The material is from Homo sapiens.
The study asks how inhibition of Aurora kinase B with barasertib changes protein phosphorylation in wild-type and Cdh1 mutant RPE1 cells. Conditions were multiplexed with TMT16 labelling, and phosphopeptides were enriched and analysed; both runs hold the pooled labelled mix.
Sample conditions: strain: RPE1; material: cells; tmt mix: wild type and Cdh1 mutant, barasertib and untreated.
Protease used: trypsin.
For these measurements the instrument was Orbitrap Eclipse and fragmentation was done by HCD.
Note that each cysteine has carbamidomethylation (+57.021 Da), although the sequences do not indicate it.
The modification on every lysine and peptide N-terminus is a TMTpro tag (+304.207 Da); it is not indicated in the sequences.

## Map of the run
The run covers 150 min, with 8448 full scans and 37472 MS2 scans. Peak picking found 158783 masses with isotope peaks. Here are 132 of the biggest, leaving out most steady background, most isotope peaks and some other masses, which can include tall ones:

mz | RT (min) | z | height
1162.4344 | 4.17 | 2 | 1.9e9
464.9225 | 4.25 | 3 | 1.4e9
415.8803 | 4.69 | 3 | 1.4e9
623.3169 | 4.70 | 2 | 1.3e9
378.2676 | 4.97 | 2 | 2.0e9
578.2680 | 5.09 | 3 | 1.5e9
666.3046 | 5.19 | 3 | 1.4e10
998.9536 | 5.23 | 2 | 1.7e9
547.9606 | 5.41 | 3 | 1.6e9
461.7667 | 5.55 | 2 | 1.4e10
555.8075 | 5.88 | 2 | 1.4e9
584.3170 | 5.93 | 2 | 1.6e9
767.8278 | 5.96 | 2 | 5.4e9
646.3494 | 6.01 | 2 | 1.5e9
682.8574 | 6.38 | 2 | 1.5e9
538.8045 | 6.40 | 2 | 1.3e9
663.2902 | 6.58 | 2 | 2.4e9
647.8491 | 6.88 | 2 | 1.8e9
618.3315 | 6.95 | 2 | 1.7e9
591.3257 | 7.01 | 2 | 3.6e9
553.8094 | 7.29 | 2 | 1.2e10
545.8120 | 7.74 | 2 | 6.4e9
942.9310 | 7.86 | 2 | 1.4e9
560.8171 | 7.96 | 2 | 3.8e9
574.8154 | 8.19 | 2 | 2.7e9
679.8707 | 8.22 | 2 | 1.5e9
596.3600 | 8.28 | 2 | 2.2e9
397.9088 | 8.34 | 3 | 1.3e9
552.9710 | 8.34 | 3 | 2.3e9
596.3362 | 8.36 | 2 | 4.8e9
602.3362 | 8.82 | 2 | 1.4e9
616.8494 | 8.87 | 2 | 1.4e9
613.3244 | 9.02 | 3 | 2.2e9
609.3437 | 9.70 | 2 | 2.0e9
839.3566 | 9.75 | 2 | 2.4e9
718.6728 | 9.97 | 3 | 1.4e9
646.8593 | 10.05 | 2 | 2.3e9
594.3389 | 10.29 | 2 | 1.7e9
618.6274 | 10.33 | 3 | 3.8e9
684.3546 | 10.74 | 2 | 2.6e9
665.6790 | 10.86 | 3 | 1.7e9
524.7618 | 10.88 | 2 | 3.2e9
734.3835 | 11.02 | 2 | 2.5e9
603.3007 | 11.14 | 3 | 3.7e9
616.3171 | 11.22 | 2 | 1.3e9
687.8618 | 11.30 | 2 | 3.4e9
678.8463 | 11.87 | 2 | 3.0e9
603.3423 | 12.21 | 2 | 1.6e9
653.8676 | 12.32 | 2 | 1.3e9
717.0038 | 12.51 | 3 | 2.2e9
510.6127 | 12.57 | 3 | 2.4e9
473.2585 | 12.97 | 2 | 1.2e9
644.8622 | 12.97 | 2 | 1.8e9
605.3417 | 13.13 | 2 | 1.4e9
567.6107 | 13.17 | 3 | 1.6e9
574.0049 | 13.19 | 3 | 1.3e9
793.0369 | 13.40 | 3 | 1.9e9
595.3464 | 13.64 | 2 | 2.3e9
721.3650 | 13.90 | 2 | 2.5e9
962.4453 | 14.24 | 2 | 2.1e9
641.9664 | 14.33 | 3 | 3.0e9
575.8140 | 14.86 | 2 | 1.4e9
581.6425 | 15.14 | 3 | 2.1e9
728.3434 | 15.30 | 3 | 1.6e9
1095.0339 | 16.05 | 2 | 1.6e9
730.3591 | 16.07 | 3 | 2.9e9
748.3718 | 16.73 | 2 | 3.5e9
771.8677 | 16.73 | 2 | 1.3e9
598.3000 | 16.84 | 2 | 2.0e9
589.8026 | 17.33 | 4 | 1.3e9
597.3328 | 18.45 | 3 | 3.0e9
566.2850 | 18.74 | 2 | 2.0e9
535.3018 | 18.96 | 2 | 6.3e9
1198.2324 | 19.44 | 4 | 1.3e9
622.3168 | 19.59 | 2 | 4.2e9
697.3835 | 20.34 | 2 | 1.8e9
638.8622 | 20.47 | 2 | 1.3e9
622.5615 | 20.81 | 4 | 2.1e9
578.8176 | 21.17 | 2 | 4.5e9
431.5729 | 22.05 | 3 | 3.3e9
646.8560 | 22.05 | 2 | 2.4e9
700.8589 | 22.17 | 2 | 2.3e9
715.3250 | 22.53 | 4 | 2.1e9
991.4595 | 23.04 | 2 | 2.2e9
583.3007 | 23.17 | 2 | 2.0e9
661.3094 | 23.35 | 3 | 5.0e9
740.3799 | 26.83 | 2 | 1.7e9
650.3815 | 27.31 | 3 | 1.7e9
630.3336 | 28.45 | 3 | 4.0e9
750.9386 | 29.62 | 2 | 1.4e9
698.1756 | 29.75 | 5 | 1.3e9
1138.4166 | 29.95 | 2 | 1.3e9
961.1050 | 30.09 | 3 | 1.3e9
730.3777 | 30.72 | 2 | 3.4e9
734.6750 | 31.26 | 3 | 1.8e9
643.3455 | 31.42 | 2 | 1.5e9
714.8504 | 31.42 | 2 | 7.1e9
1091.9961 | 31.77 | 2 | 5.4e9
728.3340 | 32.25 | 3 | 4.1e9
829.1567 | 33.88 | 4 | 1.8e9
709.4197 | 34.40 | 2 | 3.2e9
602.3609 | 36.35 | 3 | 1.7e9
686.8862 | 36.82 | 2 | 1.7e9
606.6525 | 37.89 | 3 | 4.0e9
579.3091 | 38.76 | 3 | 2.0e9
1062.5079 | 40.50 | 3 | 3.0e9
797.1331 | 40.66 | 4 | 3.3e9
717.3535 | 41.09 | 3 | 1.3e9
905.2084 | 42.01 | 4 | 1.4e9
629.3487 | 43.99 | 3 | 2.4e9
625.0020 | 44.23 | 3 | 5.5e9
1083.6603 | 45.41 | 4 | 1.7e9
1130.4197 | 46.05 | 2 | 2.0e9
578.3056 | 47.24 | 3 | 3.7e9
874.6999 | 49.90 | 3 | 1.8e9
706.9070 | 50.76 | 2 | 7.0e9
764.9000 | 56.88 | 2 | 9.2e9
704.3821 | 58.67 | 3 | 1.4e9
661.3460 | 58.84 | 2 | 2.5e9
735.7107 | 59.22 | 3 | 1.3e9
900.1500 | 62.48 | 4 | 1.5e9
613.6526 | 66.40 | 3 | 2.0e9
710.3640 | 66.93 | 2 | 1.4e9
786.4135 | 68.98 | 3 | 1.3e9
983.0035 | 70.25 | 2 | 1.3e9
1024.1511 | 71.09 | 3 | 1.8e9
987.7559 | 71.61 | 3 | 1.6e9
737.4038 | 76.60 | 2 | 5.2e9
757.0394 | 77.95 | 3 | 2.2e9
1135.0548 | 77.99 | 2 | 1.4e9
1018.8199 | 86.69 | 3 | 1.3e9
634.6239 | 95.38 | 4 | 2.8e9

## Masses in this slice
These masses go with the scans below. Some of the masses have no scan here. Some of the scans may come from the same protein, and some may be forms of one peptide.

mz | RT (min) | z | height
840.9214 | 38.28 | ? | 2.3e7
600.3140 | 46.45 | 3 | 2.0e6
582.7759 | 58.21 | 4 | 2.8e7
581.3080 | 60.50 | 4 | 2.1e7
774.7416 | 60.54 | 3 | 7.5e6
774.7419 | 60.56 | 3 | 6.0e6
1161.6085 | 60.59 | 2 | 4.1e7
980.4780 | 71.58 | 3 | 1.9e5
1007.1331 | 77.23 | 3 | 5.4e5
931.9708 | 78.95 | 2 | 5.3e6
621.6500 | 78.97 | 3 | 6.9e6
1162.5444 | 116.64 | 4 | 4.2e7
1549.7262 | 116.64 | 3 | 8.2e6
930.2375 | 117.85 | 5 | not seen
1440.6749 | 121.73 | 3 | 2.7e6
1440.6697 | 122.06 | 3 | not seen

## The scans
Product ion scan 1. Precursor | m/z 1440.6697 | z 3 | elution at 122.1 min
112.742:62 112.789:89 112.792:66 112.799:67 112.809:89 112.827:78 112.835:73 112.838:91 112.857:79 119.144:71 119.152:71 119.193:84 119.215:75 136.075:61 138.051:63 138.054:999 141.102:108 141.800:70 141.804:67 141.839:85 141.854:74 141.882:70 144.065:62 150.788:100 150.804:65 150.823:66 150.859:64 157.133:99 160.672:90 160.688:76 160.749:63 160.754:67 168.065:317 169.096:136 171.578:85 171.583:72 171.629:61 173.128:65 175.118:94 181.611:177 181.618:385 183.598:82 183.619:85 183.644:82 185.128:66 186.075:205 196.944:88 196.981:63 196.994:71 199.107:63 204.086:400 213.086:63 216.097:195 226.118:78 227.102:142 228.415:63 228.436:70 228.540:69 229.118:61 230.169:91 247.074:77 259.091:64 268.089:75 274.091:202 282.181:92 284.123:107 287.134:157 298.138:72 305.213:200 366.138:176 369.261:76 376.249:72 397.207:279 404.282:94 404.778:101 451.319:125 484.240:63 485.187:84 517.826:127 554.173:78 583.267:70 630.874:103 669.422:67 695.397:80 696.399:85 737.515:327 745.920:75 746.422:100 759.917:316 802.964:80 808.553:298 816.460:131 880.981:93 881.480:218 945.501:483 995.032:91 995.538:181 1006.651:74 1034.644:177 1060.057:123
Identified fragments:
m/z 737.515: b_1 +K
m/z 369.261: b_1(2+)
m/z 808.553: b_2 +A
m/z 404.778: b_2(2+)
m/z 1034.644: b_4 +PE
m/z 517.826: b_4(2+)
m/z 630.874: b_6(2+) +PE
m/z 695.397: b_7(2+) +E
m/z 759.917: b_8(2+) +E
m/z 816.460: b_9(2+) +I
m/z 880.981: b_10(2+) +E
m/z 945.501: b_11(2+) +E
m/z 995.032: b_12(2+) +V
m/z 1006.651: a_4
m/z 305.213: tag ion
m/z 995.538: b_12(2+)+i
ID: KAPEPEEEIEEVEESEDEGEDPALDS[Phospho]LSQAIAF
Reliability: 0.40
Lower-ranked matches: KAPEPEEEIEEVEESEDEGEDPALDSLS[Phospho]QAIAF (0.25); KAPEPEEEIEEVEES[Phospho]EDEGEDPALDSLSQAIAF (0.15); other (0.20)
Too few site-determining ions to place the modification firmly.
Protein: Zinc finger CCHC-type and RNA-binding motif-containing protein 1 (ZCRB1, Q8TBF4), if the peptide is right

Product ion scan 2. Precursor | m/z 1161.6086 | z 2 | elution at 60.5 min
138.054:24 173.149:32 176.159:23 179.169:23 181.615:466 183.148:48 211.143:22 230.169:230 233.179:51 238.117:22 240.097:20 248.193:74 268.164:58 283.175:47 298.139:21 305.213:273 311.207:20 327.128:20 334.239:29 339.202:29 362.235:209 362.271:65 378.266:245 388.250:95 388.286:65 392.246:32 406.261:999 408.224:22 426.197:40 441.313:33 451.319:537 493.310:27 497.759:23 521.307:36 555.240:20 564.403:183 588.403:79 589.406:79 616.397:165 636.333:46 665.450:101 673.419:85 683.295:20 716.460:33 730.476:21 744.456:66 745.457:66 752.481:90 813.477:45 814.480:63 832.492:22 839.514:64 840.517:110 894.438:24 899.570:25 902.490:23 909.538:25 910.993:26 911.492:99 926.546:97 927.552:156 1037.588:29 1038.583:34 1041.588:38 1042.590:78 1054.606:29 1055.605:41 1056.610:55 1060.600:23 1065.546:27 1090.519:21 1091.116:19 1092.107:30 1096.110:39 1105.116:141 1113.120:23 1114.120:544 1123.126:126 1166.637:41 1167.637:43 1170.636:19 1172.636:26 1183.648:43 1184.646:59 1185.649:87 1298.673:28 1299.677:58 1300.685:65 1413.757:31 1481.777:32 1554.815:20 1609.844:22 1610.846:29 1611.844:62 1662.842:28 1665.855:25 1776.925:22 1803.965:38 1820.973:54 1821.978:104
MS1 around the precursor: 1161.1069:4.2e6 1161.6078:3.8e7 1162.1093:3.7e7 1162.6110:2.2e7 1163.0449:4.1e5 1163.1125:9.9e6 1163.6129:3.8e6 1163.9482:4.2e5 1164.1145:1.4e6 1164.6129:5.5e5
Identified fragments:
m/z 451.319: y_1 +K
m/z 564.403: y_2 +L
m/z 665.450: y_3 +T
m/z 752.481: y_4 +S
m/z 839.514: y_5 +S
m/z 926.546: y_6 +S
m/z 1054.606: y_7 +Q
m/z 1183.648: y_8 +E
m/z 1298.673: y_9 +D
m/z 406.261: b_1 +T
m/z 616.397: b_3 +PL
m/z 673.419: b_4 +G
m/z 744.456: b_5 +A
m/z 813.477: b_6-98
m/z 1041.588: b_8-98
m/z 1170.636: b_9-98
m/z 378.266: a_1
m/z 588.403: a_3
m/z 716.460: a_5
m/z 268.164: internal-PLG
m/z 339.202: internal-PLGA
m/z 305.213: tag ion
m/z 1184.646: y_8+i
m/z 1185.649: y_8+2i
ID: TPLGAS[Phospho]LDEQSSSTLK
Reliability: 0.99
Lower-ranked matches: none in contention
Protein: Protein ITPRID2 (ITPRID2, P28290)

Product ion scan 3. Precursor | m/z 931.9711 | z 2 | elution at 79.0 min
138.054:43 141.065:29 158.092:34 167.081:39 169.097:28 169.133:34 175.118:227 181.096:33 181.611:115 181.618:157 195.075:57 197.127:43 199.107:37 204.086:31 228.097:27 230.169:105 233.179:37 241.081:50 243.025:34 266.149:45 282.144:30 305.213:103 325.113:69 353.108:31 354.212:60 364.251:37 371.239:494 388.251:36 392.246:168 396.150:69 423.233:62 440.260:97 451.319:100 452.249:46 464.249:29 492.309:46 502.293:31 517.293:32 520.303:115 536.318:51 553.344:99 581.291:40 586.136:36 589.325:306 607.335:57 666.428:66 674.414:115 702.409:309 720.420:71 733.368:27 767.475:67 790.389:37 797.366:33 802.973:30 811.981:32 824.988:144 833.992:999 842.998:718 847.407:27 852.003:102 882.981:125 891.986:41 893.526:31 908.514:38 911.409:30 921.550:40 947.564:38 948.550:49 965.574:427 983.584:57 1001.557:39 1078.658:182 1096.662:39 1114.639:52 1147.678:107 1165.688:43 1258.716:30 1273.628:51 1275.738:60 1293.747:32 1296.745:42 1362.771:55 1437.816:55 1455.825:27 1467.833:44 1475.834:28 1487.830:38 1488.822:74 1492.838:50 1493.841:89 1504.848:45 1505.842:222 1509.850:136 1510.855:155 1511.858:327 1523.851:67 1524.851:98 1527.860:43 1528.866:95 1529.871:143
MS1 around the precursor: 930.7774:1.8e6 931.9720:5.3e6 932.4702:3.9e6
Identified fragments:
m/z 175.118: y_1 +R
m/z 371.239: y_3 +PV
m/z 392.246: b_1 +S
m/z 520.303: b_2 +Q
m/z 158.092: y_1-17
m/z 354.212: y_3-17
m/z 440.260: y_4-98
m/z 553.344: y_5-98
m/z 666.428: y_6-98
m/z 767.475: y_7-98
m/z 965.574: y_9-98
m/z 1078.658: y_10-98
m/z 502.293: b_2-18
m/z 589.325: b_3-98
m/z 702.409: b_4-98
m/z 1001.557: b_7-98
m/z 1114.639: b_8-98
m/z 364.251: a_1
m/z 492.309: a_2
m/z 882.981: prec-98(2+)
m/z 305.213: tag ion
ID: SQS[Phospho]LPTTLLS[Phospho]PVR
Reliability: 0.85
Lower-ranked matches: S[Phospho]QSLPTTLLS[Phospho]PVR (0.10)
Too few site-determining ions to place the modification firmly.
Protein: Protein ITPRID2 (ITPRID2, P28290)

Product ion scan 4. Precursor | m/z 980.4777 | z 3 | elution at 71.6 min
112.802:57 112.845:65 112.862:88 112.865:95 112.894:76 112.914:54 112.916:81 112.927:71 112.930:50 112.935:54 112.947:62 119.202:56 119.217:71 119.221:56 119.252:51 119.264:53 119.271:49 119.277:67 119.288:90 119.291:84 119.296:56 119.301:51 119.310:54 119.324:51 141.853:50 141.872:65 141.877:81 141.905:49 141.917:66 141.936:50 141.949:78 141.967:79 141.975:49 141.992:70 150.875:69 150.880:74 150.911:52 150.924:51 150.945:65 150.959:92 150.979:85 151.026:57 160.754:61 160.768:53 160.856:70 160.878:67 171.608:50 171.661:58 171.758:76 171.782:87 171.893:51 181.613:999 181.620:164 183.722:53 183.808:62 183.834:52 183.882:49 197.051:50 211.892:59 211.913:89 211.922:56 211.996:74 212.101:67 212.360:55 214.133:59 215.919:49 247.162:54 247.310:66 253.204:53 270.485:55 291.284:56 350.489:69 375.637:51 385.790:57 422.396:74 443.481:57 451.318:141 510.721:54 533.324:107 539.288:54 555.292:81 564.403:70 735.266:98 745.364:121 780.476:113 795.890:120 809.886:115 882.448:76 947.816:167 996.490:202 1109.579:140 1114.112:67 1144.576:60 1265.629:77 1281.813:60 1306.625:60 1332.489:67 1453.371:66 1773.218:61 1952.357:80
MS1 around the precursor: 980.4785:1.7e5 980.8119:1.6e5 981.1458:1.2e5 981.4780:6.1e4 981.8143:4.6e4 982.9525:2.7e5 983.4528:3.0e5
Identified fragments:
m/z 451.318: y_1 +K
m/z 564.403: y_2 +L
m/z 780.476: y_4 +SE
m/z 533.324: b_2 +LD
m/z 882.448: b_5 +SDF
m/z 996.490: b_6 +N
m/z 1109.579: b_7 +I
m/z 1265.629: b_9-18
m/z 745.364: b_11-98(2+)
m/z 809.886: b_12-98(2+)
m/z 947.816: prec-98(3+)
ID: LDSDFNISSHS[Phospho]ELENSSELK
Reliability: 0.40
Lower-ranked matches: LDSDFNISS[Phospho]HSELENSSELK (0.30); LDSDFNIS[Phospho]SHSELENSSELK (0.15)
Too few site-determining ions to place the modification firmly.
Protein: Protein ITPRID2 (ITPRID2, P28290)

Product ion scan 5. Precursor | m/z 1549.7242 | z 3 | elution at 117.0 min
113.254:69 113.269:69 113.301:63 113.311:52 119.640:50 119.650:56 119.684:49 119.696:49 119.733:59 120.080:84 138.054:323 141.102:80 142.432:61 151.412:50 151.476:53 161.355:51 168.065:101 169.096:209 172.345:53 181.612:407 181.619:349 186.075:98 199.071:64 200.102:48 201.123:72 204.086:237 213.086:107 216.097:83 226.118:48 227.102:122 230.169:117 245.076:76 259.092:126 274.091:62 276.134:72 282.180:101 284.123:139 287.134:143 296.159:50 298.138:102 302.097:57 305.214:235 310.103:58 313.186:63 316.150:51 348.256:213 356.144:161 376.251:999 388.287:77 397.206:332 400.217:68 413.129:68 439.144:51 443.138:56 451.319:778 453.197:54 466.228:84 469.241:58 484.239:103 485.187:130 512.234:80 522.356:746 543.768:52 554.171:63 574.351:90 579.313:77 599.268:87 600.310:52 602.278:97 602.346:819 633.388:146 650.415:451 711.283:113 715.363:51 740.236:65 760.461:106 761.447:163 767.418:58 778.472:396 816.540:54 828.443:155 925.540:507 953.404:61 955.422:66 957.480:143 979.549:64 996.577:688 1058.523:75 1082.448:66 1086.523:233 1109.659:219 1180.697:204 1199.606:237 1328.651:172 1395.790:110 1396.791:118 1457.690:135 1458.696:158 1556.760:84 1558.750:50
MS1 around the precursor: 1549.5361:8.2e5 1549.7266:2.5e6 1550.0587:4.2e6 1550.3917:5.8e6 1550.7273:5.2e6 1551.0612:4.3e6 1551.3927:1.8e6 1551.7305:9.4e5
Identified fragments:
m/z 451.319: y_1 +K
m/z 522.356: y_2 +A
m/z 650.415: y_3 +Q
m/z 778.472: y_4 +Q
m/z 925.540: y_5 +F
m/z 996.577: y_6 +A
m/z 1109.659: y_7 +I
m/z 1180.697: y_8 +A
m/z 1395.790: y_10 +SQ
m/z 376.251: b_1 +A
m/z 602.346: b_3 +PE
m/z 828.443: b_5 +PE
m/z 957.480: b_6 +E
m/z 1086.523: b_7 +E
m/z 1199.606: b_8 +I
m/z 1328.651: b_9 +E
m/z 1457.690: b_10 +E
m/z 1556.760: b_11 +V
m/z 633.388: y_3-17
m/z 760.461: y_4-18
m/z 761.447: y_4-17
m/z 979.549: y_6-17
m/z 348.256: a_1
m/z 574.351: a_3
m/z 1058.523: a_7
m/z 141.102: internal-PA-28
m/z 169.096: internal-PA
m/z 200.102: internal-QA
m/z 201.123: internal-LS
m/z 213.086: internal-DP
m/z 216.097: internal-SQ
m/z 227.102: internal-PE
m/z 245.076: internal-ED
m/z 259.092: internal-EE
m/z 276.134: internal-FQ
m/z 282.180: internal-PAL
m/z 284.123: internal-DPA
m/z 287.134: internal-SQA
m/z 302.097: internal-DEG
m/z 313.186: internal-QAI
m/z 356.144: internal-EPE
m/z 397.206: internal-DPAL
m/z 400.217: internal-LSQA
m/z 453.197: internal-PEPE
m/z 485.187: internal-EPEE
m/z 711.283: internal-PEPEEE
m/z 120.080: imm(F)
m/z 305.214: tag ion
m/z 1396.791: y_10+i
m/z 1458.696: b_10+i
ID: APEPEEEIEEVEESEDEGEDPALDS[Phospho]LSQAIAFQQAK
Reliability: 0.50
Lower-ranked matches: APEPEEEIEEVEES[Phospho]EDEGEDPALDSLSQAIAFQQAK (0.45)
Too few site-determining ions to place the modification firmly.
Protein: Zinc finger CCHC-type and RNA-binding motif-containing protein 1 (ZCRB1, Q8TBF4)

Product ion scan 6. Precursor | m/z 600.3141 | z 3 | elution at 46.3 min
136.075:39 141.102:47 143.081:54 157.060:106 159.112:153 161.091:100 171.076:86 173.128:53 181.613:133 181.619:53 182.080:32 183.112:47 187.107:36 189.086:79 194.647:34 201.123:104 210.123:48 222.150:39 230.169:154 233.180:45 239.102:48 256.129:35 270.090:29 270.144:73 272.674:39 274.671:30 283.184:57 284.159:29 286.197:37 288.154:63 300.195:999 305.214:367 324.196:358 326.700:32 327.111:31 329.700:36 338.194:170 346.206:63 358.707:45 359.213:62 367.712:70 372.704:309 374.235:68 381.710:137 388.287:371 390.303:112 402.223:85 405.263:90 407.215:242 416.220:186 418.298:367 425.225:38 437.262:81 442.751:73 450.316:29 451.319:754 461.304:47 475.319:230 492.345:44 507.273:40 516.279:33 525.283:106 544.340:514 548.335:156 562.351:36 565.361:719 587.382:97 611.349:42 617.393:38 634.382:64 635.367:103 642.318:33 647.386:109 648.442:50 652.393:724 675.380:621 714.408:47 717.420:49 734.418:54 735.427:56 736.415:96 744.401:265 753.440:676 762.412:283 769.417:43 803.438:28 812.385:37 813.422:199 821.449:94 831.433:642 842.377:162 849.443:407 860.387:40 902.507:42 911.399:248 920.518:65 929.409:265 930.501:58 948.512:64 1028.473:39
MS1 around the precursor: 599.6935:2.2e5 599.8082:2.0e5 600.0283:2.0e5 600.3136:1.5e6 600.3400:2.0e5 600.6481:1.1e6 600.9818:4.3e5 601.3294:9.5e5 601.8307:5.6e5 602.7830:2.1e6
Identified fragments:
m/z 451.319: y_1 +K
m/z 565.361: y_2 +N
m/z 283.184: y_2(2+)
m/z 652.393: y_3 +S
m/z 326.700: y_3(2+)
m/z 753.440: y_4 +T
m/z 418.298: b_1 +I
m/z 475.319: b_2 +G
m/z 642.318: b_3 +S[Phospho]
m/z 860.387: b_5 +MS
m/z 548.335: y_2-17
m/z 274.671: y_2-17(2+)
m/z 634.382: y_3-18
m/z 635.367: y_3-17
m/z 735.427: y_4-18
m/z 736.415: y_4-17
m/z 544.340: b_3-98
m/z 675.380: b_4-98
m/z 762.412: b_5-98
m/z 842.377: b_5-18
m/z 849.443: b_6-98
m/z 929.409: b_6-18
m/z 948.512: b_7-98
m/z 1028.473: b_7-18
m/z 390.303: a_1
m/z 159.112: internal-SV-28
m/z 161.091: internal-TS-28
m/z 171.076: internal-TS-18
m/z 173.128: internal-VT-28
m/z 183.112: internal-VT-18
m/z 187.107: internal-SV
m/z 189.086: internal-TS
m/z 201.123: internal-VT
m/z 270.144: internal-SVT-18
m/z 288.154: internal-SVT
m/z 305.214: tag ion
ID: IGS[Phospho]MSSVTSNK
Reliability: 0.99
Lower-ranked matches: none in contention
Protein: Protein ITPRID2 (ITPRID2, P28290)

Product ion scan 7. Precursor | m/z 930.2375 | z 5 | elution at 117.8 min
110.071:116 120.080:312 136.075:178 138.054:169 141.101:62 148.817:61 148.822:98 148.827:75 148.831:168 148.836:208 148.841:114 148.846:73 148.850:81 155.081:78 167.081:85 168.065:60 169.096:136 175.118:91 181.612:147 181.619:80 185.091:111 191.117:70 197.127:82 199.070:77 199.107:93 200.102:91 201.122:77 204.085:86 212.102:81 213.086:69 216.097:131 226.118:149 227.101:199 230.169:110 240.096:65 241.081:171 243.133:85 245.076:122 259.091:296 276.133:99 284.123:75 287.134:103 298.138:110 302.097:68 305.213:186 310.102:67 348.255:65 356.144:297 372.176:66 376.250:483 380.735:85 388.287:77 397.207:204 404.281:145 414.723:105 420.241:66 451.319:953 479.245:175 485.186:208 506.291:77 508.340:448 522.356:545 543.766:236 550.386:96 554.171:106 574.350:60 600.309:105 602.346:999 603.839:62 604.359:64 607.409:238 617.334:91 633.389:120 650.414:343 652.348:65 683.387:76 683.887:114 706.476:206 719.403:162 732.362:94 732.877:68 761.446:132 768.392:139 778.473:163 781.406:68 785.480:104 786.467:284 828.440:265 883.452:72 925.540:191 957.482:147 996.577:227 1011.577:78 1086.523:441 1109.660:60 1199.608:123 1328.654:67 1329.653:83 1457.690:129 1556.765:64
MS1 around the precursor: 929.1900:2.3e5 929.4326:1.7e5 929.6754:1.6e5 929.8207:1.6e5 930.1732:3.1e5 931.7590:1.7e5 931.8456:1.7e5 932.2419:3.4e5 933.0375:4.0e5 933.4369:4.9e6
Identified fragments:
m/z 451.319: y_1 +K
m/z 522.356: y_2 +A
m/z 650.414: y_3 +Q
m/z 778.473: y_4 +Q
m/z 925.540: y_5 +F
m/z 996.577: y_6 +A
m/z 1109.660: y_7 +I
m/z 376.250: b_1 +A
m/z 602.346: b_3 +PE
m/z 828.440: b_5 +PE
m/z 957.482: b_6 +E
m/z 1086.523: b_7 +E
m/z 1199.608: b_8 +I
m/z 1328.654: b_9 +E
m/z 1457.690: b_10 +E
m/z 1556.765: b_11 +V
m/z 633.389: y_3-17
m/z 761.446: y_4-17
m/z 348.255: a_1
m/z 574.350: a_3
m/z 284.123: internal-DPA
m/z 302.097: internal-DEG
m/z 356.144: internal-EPE
m/z 372.176: internal-EEI
m/z 397.207: internal-DPAL
m/z 485.186: internal-EPEE
m/z 120.080: imm(F)
m/z 305.213: tag ion
m/z 1329.653: b_9+i
ID: APEPEEEIEEVEESEDEGEDPALDSLS[Phospho]QAIAFQQAK
Reliability: 0.35
Lower-ranked matches: APEPEEEIEEVEES[Phospho]EDEGEDPALDSLSQAIAFQQAK (0.30); APEPEEEIEEVEESEDEGEDPALDS[Phospho]LSQAIAFQQAK (0.25)
Too few site-determining ions to place the modification firmly.
Protein: Zinc finger CCHC-type and RNA-binding motif-containing protein 1 (ZCRB1, Q8TBF4)

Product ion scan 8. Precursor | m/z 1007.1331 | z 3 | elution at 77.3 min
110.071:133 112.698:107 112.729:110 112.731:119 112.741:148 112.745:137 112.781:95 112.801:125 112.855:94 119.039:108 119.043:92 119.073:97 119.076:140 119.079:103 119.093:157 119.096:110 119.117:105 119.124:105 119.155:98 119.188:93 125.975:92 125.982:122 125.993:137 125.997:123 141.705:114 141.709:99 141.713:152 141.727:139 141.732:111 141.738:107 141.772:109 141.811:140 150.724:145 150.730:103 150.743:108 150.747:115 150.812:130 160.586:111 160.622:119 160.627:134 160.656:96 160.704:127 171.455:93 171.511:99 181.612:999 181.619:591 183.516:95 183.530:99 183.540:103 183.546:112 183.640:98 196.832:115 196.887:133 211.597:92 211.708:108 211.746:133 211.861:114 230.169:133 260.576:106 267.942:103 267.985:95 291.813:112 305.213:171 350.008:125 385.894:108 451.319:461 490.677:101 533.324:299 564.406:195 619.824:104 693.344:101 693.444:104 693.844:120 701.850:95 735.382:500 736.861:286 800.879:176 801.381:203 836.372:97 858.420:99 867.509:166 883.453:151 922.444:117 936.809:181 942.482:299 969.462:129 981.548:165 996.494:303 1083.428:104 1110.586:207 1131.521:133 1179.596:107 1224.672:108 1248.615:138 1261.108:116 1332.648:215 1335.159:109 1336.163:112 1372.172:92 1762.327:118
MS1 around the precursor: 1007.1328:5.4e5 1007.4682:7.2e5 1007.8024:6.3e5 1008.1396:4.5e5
Identified fragments:
m/z 451.319: y_1 +K
m/z 564.406: y_2 +L
m/z 693.444: y_3 +E
m/z 867.509: y_5 +SS
m/z 981.548: y_6 +N
m/z 1110.586: y_7 +E
m/z 533.324: b_2 +LD
m/z 735.382: b_4 +SD
m/z 996.494: b_6 +FN
m/z 701.850: b_10-98(2+)
m/z 110.071: imm(H)
m/z 305.213: tag ion
ID: LDSDFNISS[Phospho]HS[Phospho]ELENSSELK
Reliability: 0.45
Lower-ranked matches: LDSDFNIS[Phospho]SHS[Phospho]ELENSSELK (0.40); LDSDFNIS[Phospho]S[Phospho]HSELENSSELK (0.10)
Too few site-determining ions to place the modification firmly.
Protein: Protein ITPRID2 (ITPRID2, P28290)

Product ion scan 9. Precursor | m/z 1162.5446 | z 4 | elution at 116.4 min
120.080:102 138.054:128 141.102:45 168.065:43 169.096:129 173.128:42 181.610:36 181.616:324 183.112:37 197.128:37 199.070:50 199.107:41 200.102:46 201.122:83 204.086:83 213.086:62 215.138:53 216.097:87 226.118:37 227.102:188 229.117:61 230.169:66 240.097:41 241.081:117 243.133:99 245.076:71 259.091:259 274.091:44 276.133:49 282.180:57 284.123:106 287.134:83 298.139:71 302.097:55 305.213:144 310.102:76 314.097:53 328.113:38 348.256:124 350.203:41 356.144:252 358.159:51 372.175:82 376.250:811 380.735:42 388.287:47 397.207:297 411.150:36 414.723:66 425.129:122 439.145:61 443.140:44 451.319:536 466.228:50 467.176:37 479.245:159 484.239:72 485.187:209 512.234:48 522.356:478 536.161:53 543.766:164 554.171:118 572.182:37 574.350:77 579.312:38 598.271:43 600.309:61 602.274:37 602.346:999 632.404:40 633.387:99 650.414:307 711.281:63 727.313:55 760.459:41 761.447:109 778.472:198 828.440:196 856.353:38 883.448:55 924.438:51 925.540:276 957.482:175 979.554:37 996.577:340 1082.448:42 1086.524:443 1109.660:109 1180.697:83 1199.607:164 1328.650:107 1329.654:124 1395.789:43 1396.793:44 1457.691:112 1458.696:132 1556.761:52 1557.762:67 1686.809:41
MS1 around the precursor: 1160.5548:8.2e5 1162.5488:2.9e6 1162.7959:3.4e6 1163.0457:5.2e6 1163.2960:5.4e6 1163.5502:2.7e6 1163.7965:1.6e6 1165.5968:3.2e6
Identified fragments:
m/z 451.319: y_1 +K
m/z 522.356: y_2 +A
m/z 650.414: y_3 +Q
m/z 778.472: y_4 +Q
m/z 925.540: y_5 +F
m/z 996.577: y_6 +A
m/z 1109.660: y_7 +I
m/z 1180.697: y_8 +A
m/z 1395.789: y_10 +SQ
m/z 376.250: b_1 +A
m/z 602.346: b_3 +PE
m/z 828.440: b_5 +PE
m/z 957.482: b_6 +E
m/z 1086.524: b_7 +E
m/z 1199.607: b_8 +I
m/z 1328.650: b_9 +E
m/z 1457.691: b_10 +E
m/z 1556.761: b_11 +V
m/z 632.404: y_3-18
m/z 633.387: y_3-17
m/z 760.459: y_4-18
m/z 761.447: y_4-17
m/z 979.554: y_6-17
m/z 348.256: a_1
m/z 574.350: a_3
m/z 141.102: internal-PA-28
m/z 169.096: internal-PA
m/z 173.128: internal-SL-28
m/z 183.112: internal-SL-18
m/z 199.107: internal-PE-28
m/z 200.102: internal-QA
m/z 201.122: internal-SL
m/z 213.086: internal-DP
m/z 215.138: internal-EI-28
m/z 216.097: internal-SQ
m/z 227.102: internal-PE
m/z 229.117: internal-EV
m/z 241.081: internal-EE-18
m/z 243.133: internal-EI
m/z 245.076: internal-ED
m/z 259.091: internal-EE
m/z 276.133: internal-FQ
m/z 282.180: internal-PAL
m/z 284.123: internal-DPA
m/z 287.134: internal-SQA
m/z 302.097: internal-DEG
m/z 356.144: internal-EPE
m/z 358.159: internal-EEV
m/z 372.175: internal-EEI
m/z 397.207: internal-DPAL
m/z 484.239: internal-PALDS
m/z 485.187: internal-EPEE
m/z 598.271: internal-PEEEI
m/z 711.281: internal-PEPEEE
m/z 727.313: internal-PEEEIE
m/z 120.080: imm(F)
m/z 305.213: tag ion
m/z 1329.654: b_9+i
m/z 1396.793: y_10+i
m/z 1458.696: b_10+i
m/z 1557.762: b_11+i
ID: APEPEEEIEEVEES[Phospho]EDEGEDPALDSLSQAIAFQQAK
Reliability: 0.55
Lower-ranked matches: APEPEEEIEEVEESEDEGEDPALDS[Phospho]LSQAIAFQQAK (0.40)
Too few site-determining ions to place the modification firmly.
Protein: Zinc finger CCHC-type and RNA-binding motif-containing protein 1 (ZCRB1, Q8TBF4)

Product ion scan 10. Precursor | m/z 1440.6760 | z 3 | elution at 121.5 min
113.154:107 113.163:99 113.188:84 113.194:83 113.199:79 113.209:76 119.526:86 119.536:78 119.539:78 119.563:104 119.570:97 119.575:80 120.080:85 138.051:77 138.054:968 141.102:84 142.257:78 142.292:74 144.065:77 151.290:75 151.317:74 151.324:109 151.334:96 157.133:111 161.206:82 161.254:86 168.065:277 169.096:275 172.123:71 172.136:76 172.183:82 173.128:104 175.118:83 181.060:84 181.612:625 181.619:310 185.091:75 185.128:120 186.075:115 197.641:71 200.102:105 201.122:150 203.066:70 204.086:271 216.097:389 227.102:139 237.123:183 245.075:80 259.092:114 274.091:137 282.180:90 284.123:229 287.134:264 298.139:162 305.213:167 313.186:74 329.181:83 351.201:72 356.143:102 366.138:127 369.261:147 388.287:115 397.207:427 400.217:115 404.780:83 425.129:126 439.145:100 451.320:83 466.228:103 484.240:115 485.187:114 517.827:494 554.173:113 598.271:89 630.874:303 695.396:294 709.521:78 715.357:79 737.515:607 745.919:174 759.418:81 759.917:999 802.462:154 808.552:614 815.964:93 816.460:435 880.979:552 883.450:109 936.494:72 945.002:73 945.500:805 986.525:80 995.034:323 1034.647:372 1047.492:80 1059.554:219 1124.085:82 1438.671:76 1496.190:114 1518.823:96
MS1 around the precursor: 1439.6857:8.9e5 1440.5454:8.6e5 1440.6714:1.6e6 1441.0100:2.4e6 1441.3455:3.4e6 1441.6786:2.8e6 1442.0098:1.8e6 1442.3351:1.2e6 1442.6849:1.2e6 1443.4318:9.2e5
Identified fragments:
m/z 237.123: y_2 +AF
m/z 737.515: b_1 +K
m/z 369.261: b_1(2+)
m/z 808.552: b_2 +A
m/z 404.780: b_2(2+)
m/z 1034.647: b_4 +PE
m/z 517.827: b_4(2+)
m/z 630.874: b_6(2+) +PE
m/z 695.396: b_7(2+) +E
m/z 1518.823: b_8 +E
m/z 759.917: b_8(2+)
m/z 816.460: b_9(2+) +I
m/z 880.979: b_10(2+) +E
m/z 945.500: b_11(2+) +E
m/z 995.034: b_12(2+) +V
m/z 1059.554: b_13(2+) +E
m/z 1124.085: b_14(2+) +E
m/z 936.494: b_11-18(2+)
m/z 986.525: b_12-17(2+)
m/z 1438.671: b_20-17(2+)
m/z 1496.190: b_21-17(2+)
m/z 709.521: a_1
m/z 141.102: internal-AP-28
m/z 157.133: internal-AL-28
m/z 169.096: internal-AP
m/z 173.128: internal-LS-28
m/z 185.128: internal-AL
m/z 200.102: internal-QA
m/z 201.122: internal-LS
m/z 216.097: internal-SQ
m/z 227.102: internal-PE
m/z 245.075: internal-ED
m/z 259.092: internal-EE
m/z 282.180: internal-PAL
m/z 284.123: internal-DPA
m/z 287.134: internal-SQA
m/z 298.139: internal-APE
m/z 313.186: internal-QAI
m/z 329.181: internal-LSQ
m/z 356.143: internal-EPE
m/z 397.207: internal-DPAL
m/z 400.217: internal-LSQA
m/z 485.187: internal-EPEE
m/z 598.271: internal-PEEEI
m/z 120.080: imm(F)
m/z 305.213: tag ion
ID: KAPEPEEEIEEVEESEDEGEDPALDS[Phospho]LSQAIAF
Reliability: 0.45
Lower-ranked matches: KAPEPEEEIEEVEESEDEGEDPALDSLS[Phospho]QAIAF (0.25); KAPEPEEEIEEVEES[Phospho]EDEGEDPALDSLSQAIAF (0.20)
Too few site-determining ions to place the modification firmly.
Protein: Zinc finger CCHC-type and RNA-binding motif-containing protein 1 (ZCRB1, Q8TBF4)

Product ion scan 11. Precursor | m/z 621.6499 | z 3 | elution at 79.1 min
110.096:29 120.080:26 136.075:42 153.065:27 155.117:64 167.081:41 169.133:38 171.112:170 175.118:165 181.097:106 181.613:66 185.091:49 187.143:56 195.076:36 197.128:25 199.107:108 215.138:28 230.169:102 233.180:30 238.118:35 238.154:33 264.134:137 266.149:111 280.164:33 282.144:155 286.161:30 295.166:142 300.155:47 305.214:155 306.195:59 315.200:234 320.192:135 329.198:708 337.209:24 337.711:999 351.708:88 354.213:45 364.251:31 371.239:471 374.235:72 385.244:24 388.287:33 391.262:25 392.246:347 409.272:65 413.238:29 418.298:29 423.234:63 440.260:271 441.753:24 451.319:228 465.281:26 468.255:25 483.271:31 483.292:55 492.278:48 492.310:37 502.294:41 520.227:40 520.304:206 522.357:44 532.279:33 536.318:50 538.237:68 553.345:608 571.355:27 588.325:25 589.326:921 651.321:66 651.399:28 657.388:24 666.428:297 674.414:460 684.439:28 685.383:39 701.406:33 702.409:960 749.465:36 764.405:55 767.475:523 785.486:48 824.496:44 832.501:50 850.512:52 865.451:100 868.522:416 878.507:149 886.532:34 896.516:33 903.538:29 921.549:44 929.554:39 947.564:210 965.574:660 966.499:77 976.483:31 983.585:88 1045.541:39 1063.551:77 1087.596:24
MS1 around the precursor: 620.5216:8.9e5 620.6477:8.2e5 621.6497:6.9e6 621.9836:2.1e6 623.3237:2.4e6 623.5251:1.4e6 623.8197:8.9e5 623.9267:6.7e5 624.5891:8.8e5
The same neutral mass as scan 3, at another charge and at about the same time. Shared peaks include that scan's b_1, b_2, y_1 and y_3.
Identified fragments:
m/z 175.118: y_1 +R
m/z 371.239: y_3 +PV
m/z 538.237: y_4 +S[Phospho]
m/z 651.321: y_5 +L
m/z 764.405: y_6 +L
m/z 865.451: y_7 +T
m/z 966.499: y_8 +T
m/z 1063.551: y_9 +P
m/z 532.279: y_9(2+)
m/z 392.246: b_1 +S
m/z 520.304: b_2 +Q
m/z 354.213: y_3-17
m/z 440.260: y_4-98
m/z 520.227: y_4-18
m/z 553.345: y_5-98
m/z 666.428: y_6-98
m/z 767.475: y_7-98
m/z 868.522: y_8-98
m/z 965.574: y_9-98
m/z 1045.541: y_9-18
m/z 483.292: y_9-98(2+)
m/z 502.294: b_2-18
m/z 589.326: b_3-98
m/z 702.409: b_4-98
m/z 364.251: a_1
m/z 492.310: a_2
m/z 169.133: internal-PV-28
m/z 171.112: internal-PT-28
m/z 181.097: internal-PT-18
m/z 187.143: internal-TL-28
m/z 197.128: internal-PV
m/z 199.107: internal-PT
m/z 215.138: internal-TL
m/z 282.144: internal-PTT-18
m/z 300.155: internal-PTT
m/z 413.238: internal-LPTT
m/z 305.214: tag ion
ID: SQS[Phospho]LPTTLLS[Phospho]PVR
Reliability: 0.99
Lower-ranked matches: none in contention
Protein: Protein ITPRID2 (ITPRID2, P28290)

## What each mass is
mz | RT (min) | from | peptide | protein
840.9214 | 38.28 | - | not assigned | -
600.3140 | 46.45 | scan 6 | IGS[Phospho]MSSVTSNK | ITPRID2
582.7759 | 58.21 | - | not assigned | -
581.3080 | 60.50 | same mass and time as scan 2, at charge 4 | TPLGAS[Phospho]LDEQSSSTLK | ITPRID2
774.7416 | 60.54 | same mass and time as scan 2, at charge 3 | TPLGAS[Phospho]LDEQSSSTLK | ITPRID2
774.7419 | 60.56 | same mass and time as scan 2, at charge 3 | TPLGAS[Phospho]LDEQSSSTLK | ITPRID2
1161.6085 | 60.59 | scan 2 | TPLGAS[Phospho]LDEQSSSTLK | ITPRID2
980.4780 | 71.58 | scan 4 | LDSDFNISSHS[Phospho]ELENSSELK (site uncertain) | ITPRID2
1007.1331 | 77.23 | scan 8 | LDSDFNISS[Phospho]HS[Phospho]ELENSSELK (site uncertain) | ITPRID2
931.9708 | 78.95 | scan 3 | SQS[Phospho]LPTTLLS[Phospho]PVR (site uncertain) | ITPRID2
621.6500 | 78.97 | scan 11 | SQS[Phospho]LPTTLLS[Phospho]PVR | ITPRID2
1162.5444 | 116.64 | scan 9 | APEPEEEIEEVEES[Phospho]EDEGEDPALDSLSQAIAFQQAK (site uncertain) | ZCRB1
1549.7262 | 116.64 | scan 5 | APEPEEEIEEVEESEDEGEDPALDS[Phospho]LSQAIAFQQAK (site uncertain) | ZCRB1
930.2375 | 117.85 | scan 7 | APEPEEEIEEVEESEDEGEDPALDSLS[Phospho]QAIAFQQAK (site uncertain) | ZCRB1
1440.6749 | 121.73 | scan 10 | KAPEPEEEIEEVEESEDEGEDPALDS[Phospho]LSQAIAF (site uncertain) | ZCRB1
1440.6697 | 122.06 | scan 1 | KAPEPEEEIEEVEESEDEGEDPALDS[Phospho]LSQAIAF (only a guess) | ZCRB1, if the peptide is right

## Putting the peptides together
- Scans 2, 3, 4, 6, 8 and 11: 4 peptides of Protein ITPRID2 (ITPRID2, P28290). These scans cover residues 87-102, 268-278, 417-436 and 737-749 of its 1259 residues.
- Scans 5, 7, 9 and 10: 2 peptides of Zinc finger CCHC-type and RNA-binding motif-containing protein 1 (ZCRB1, Q8TBF4). These scans cover residues 141-177 of its 217 residues. Scan 1 may belong here too.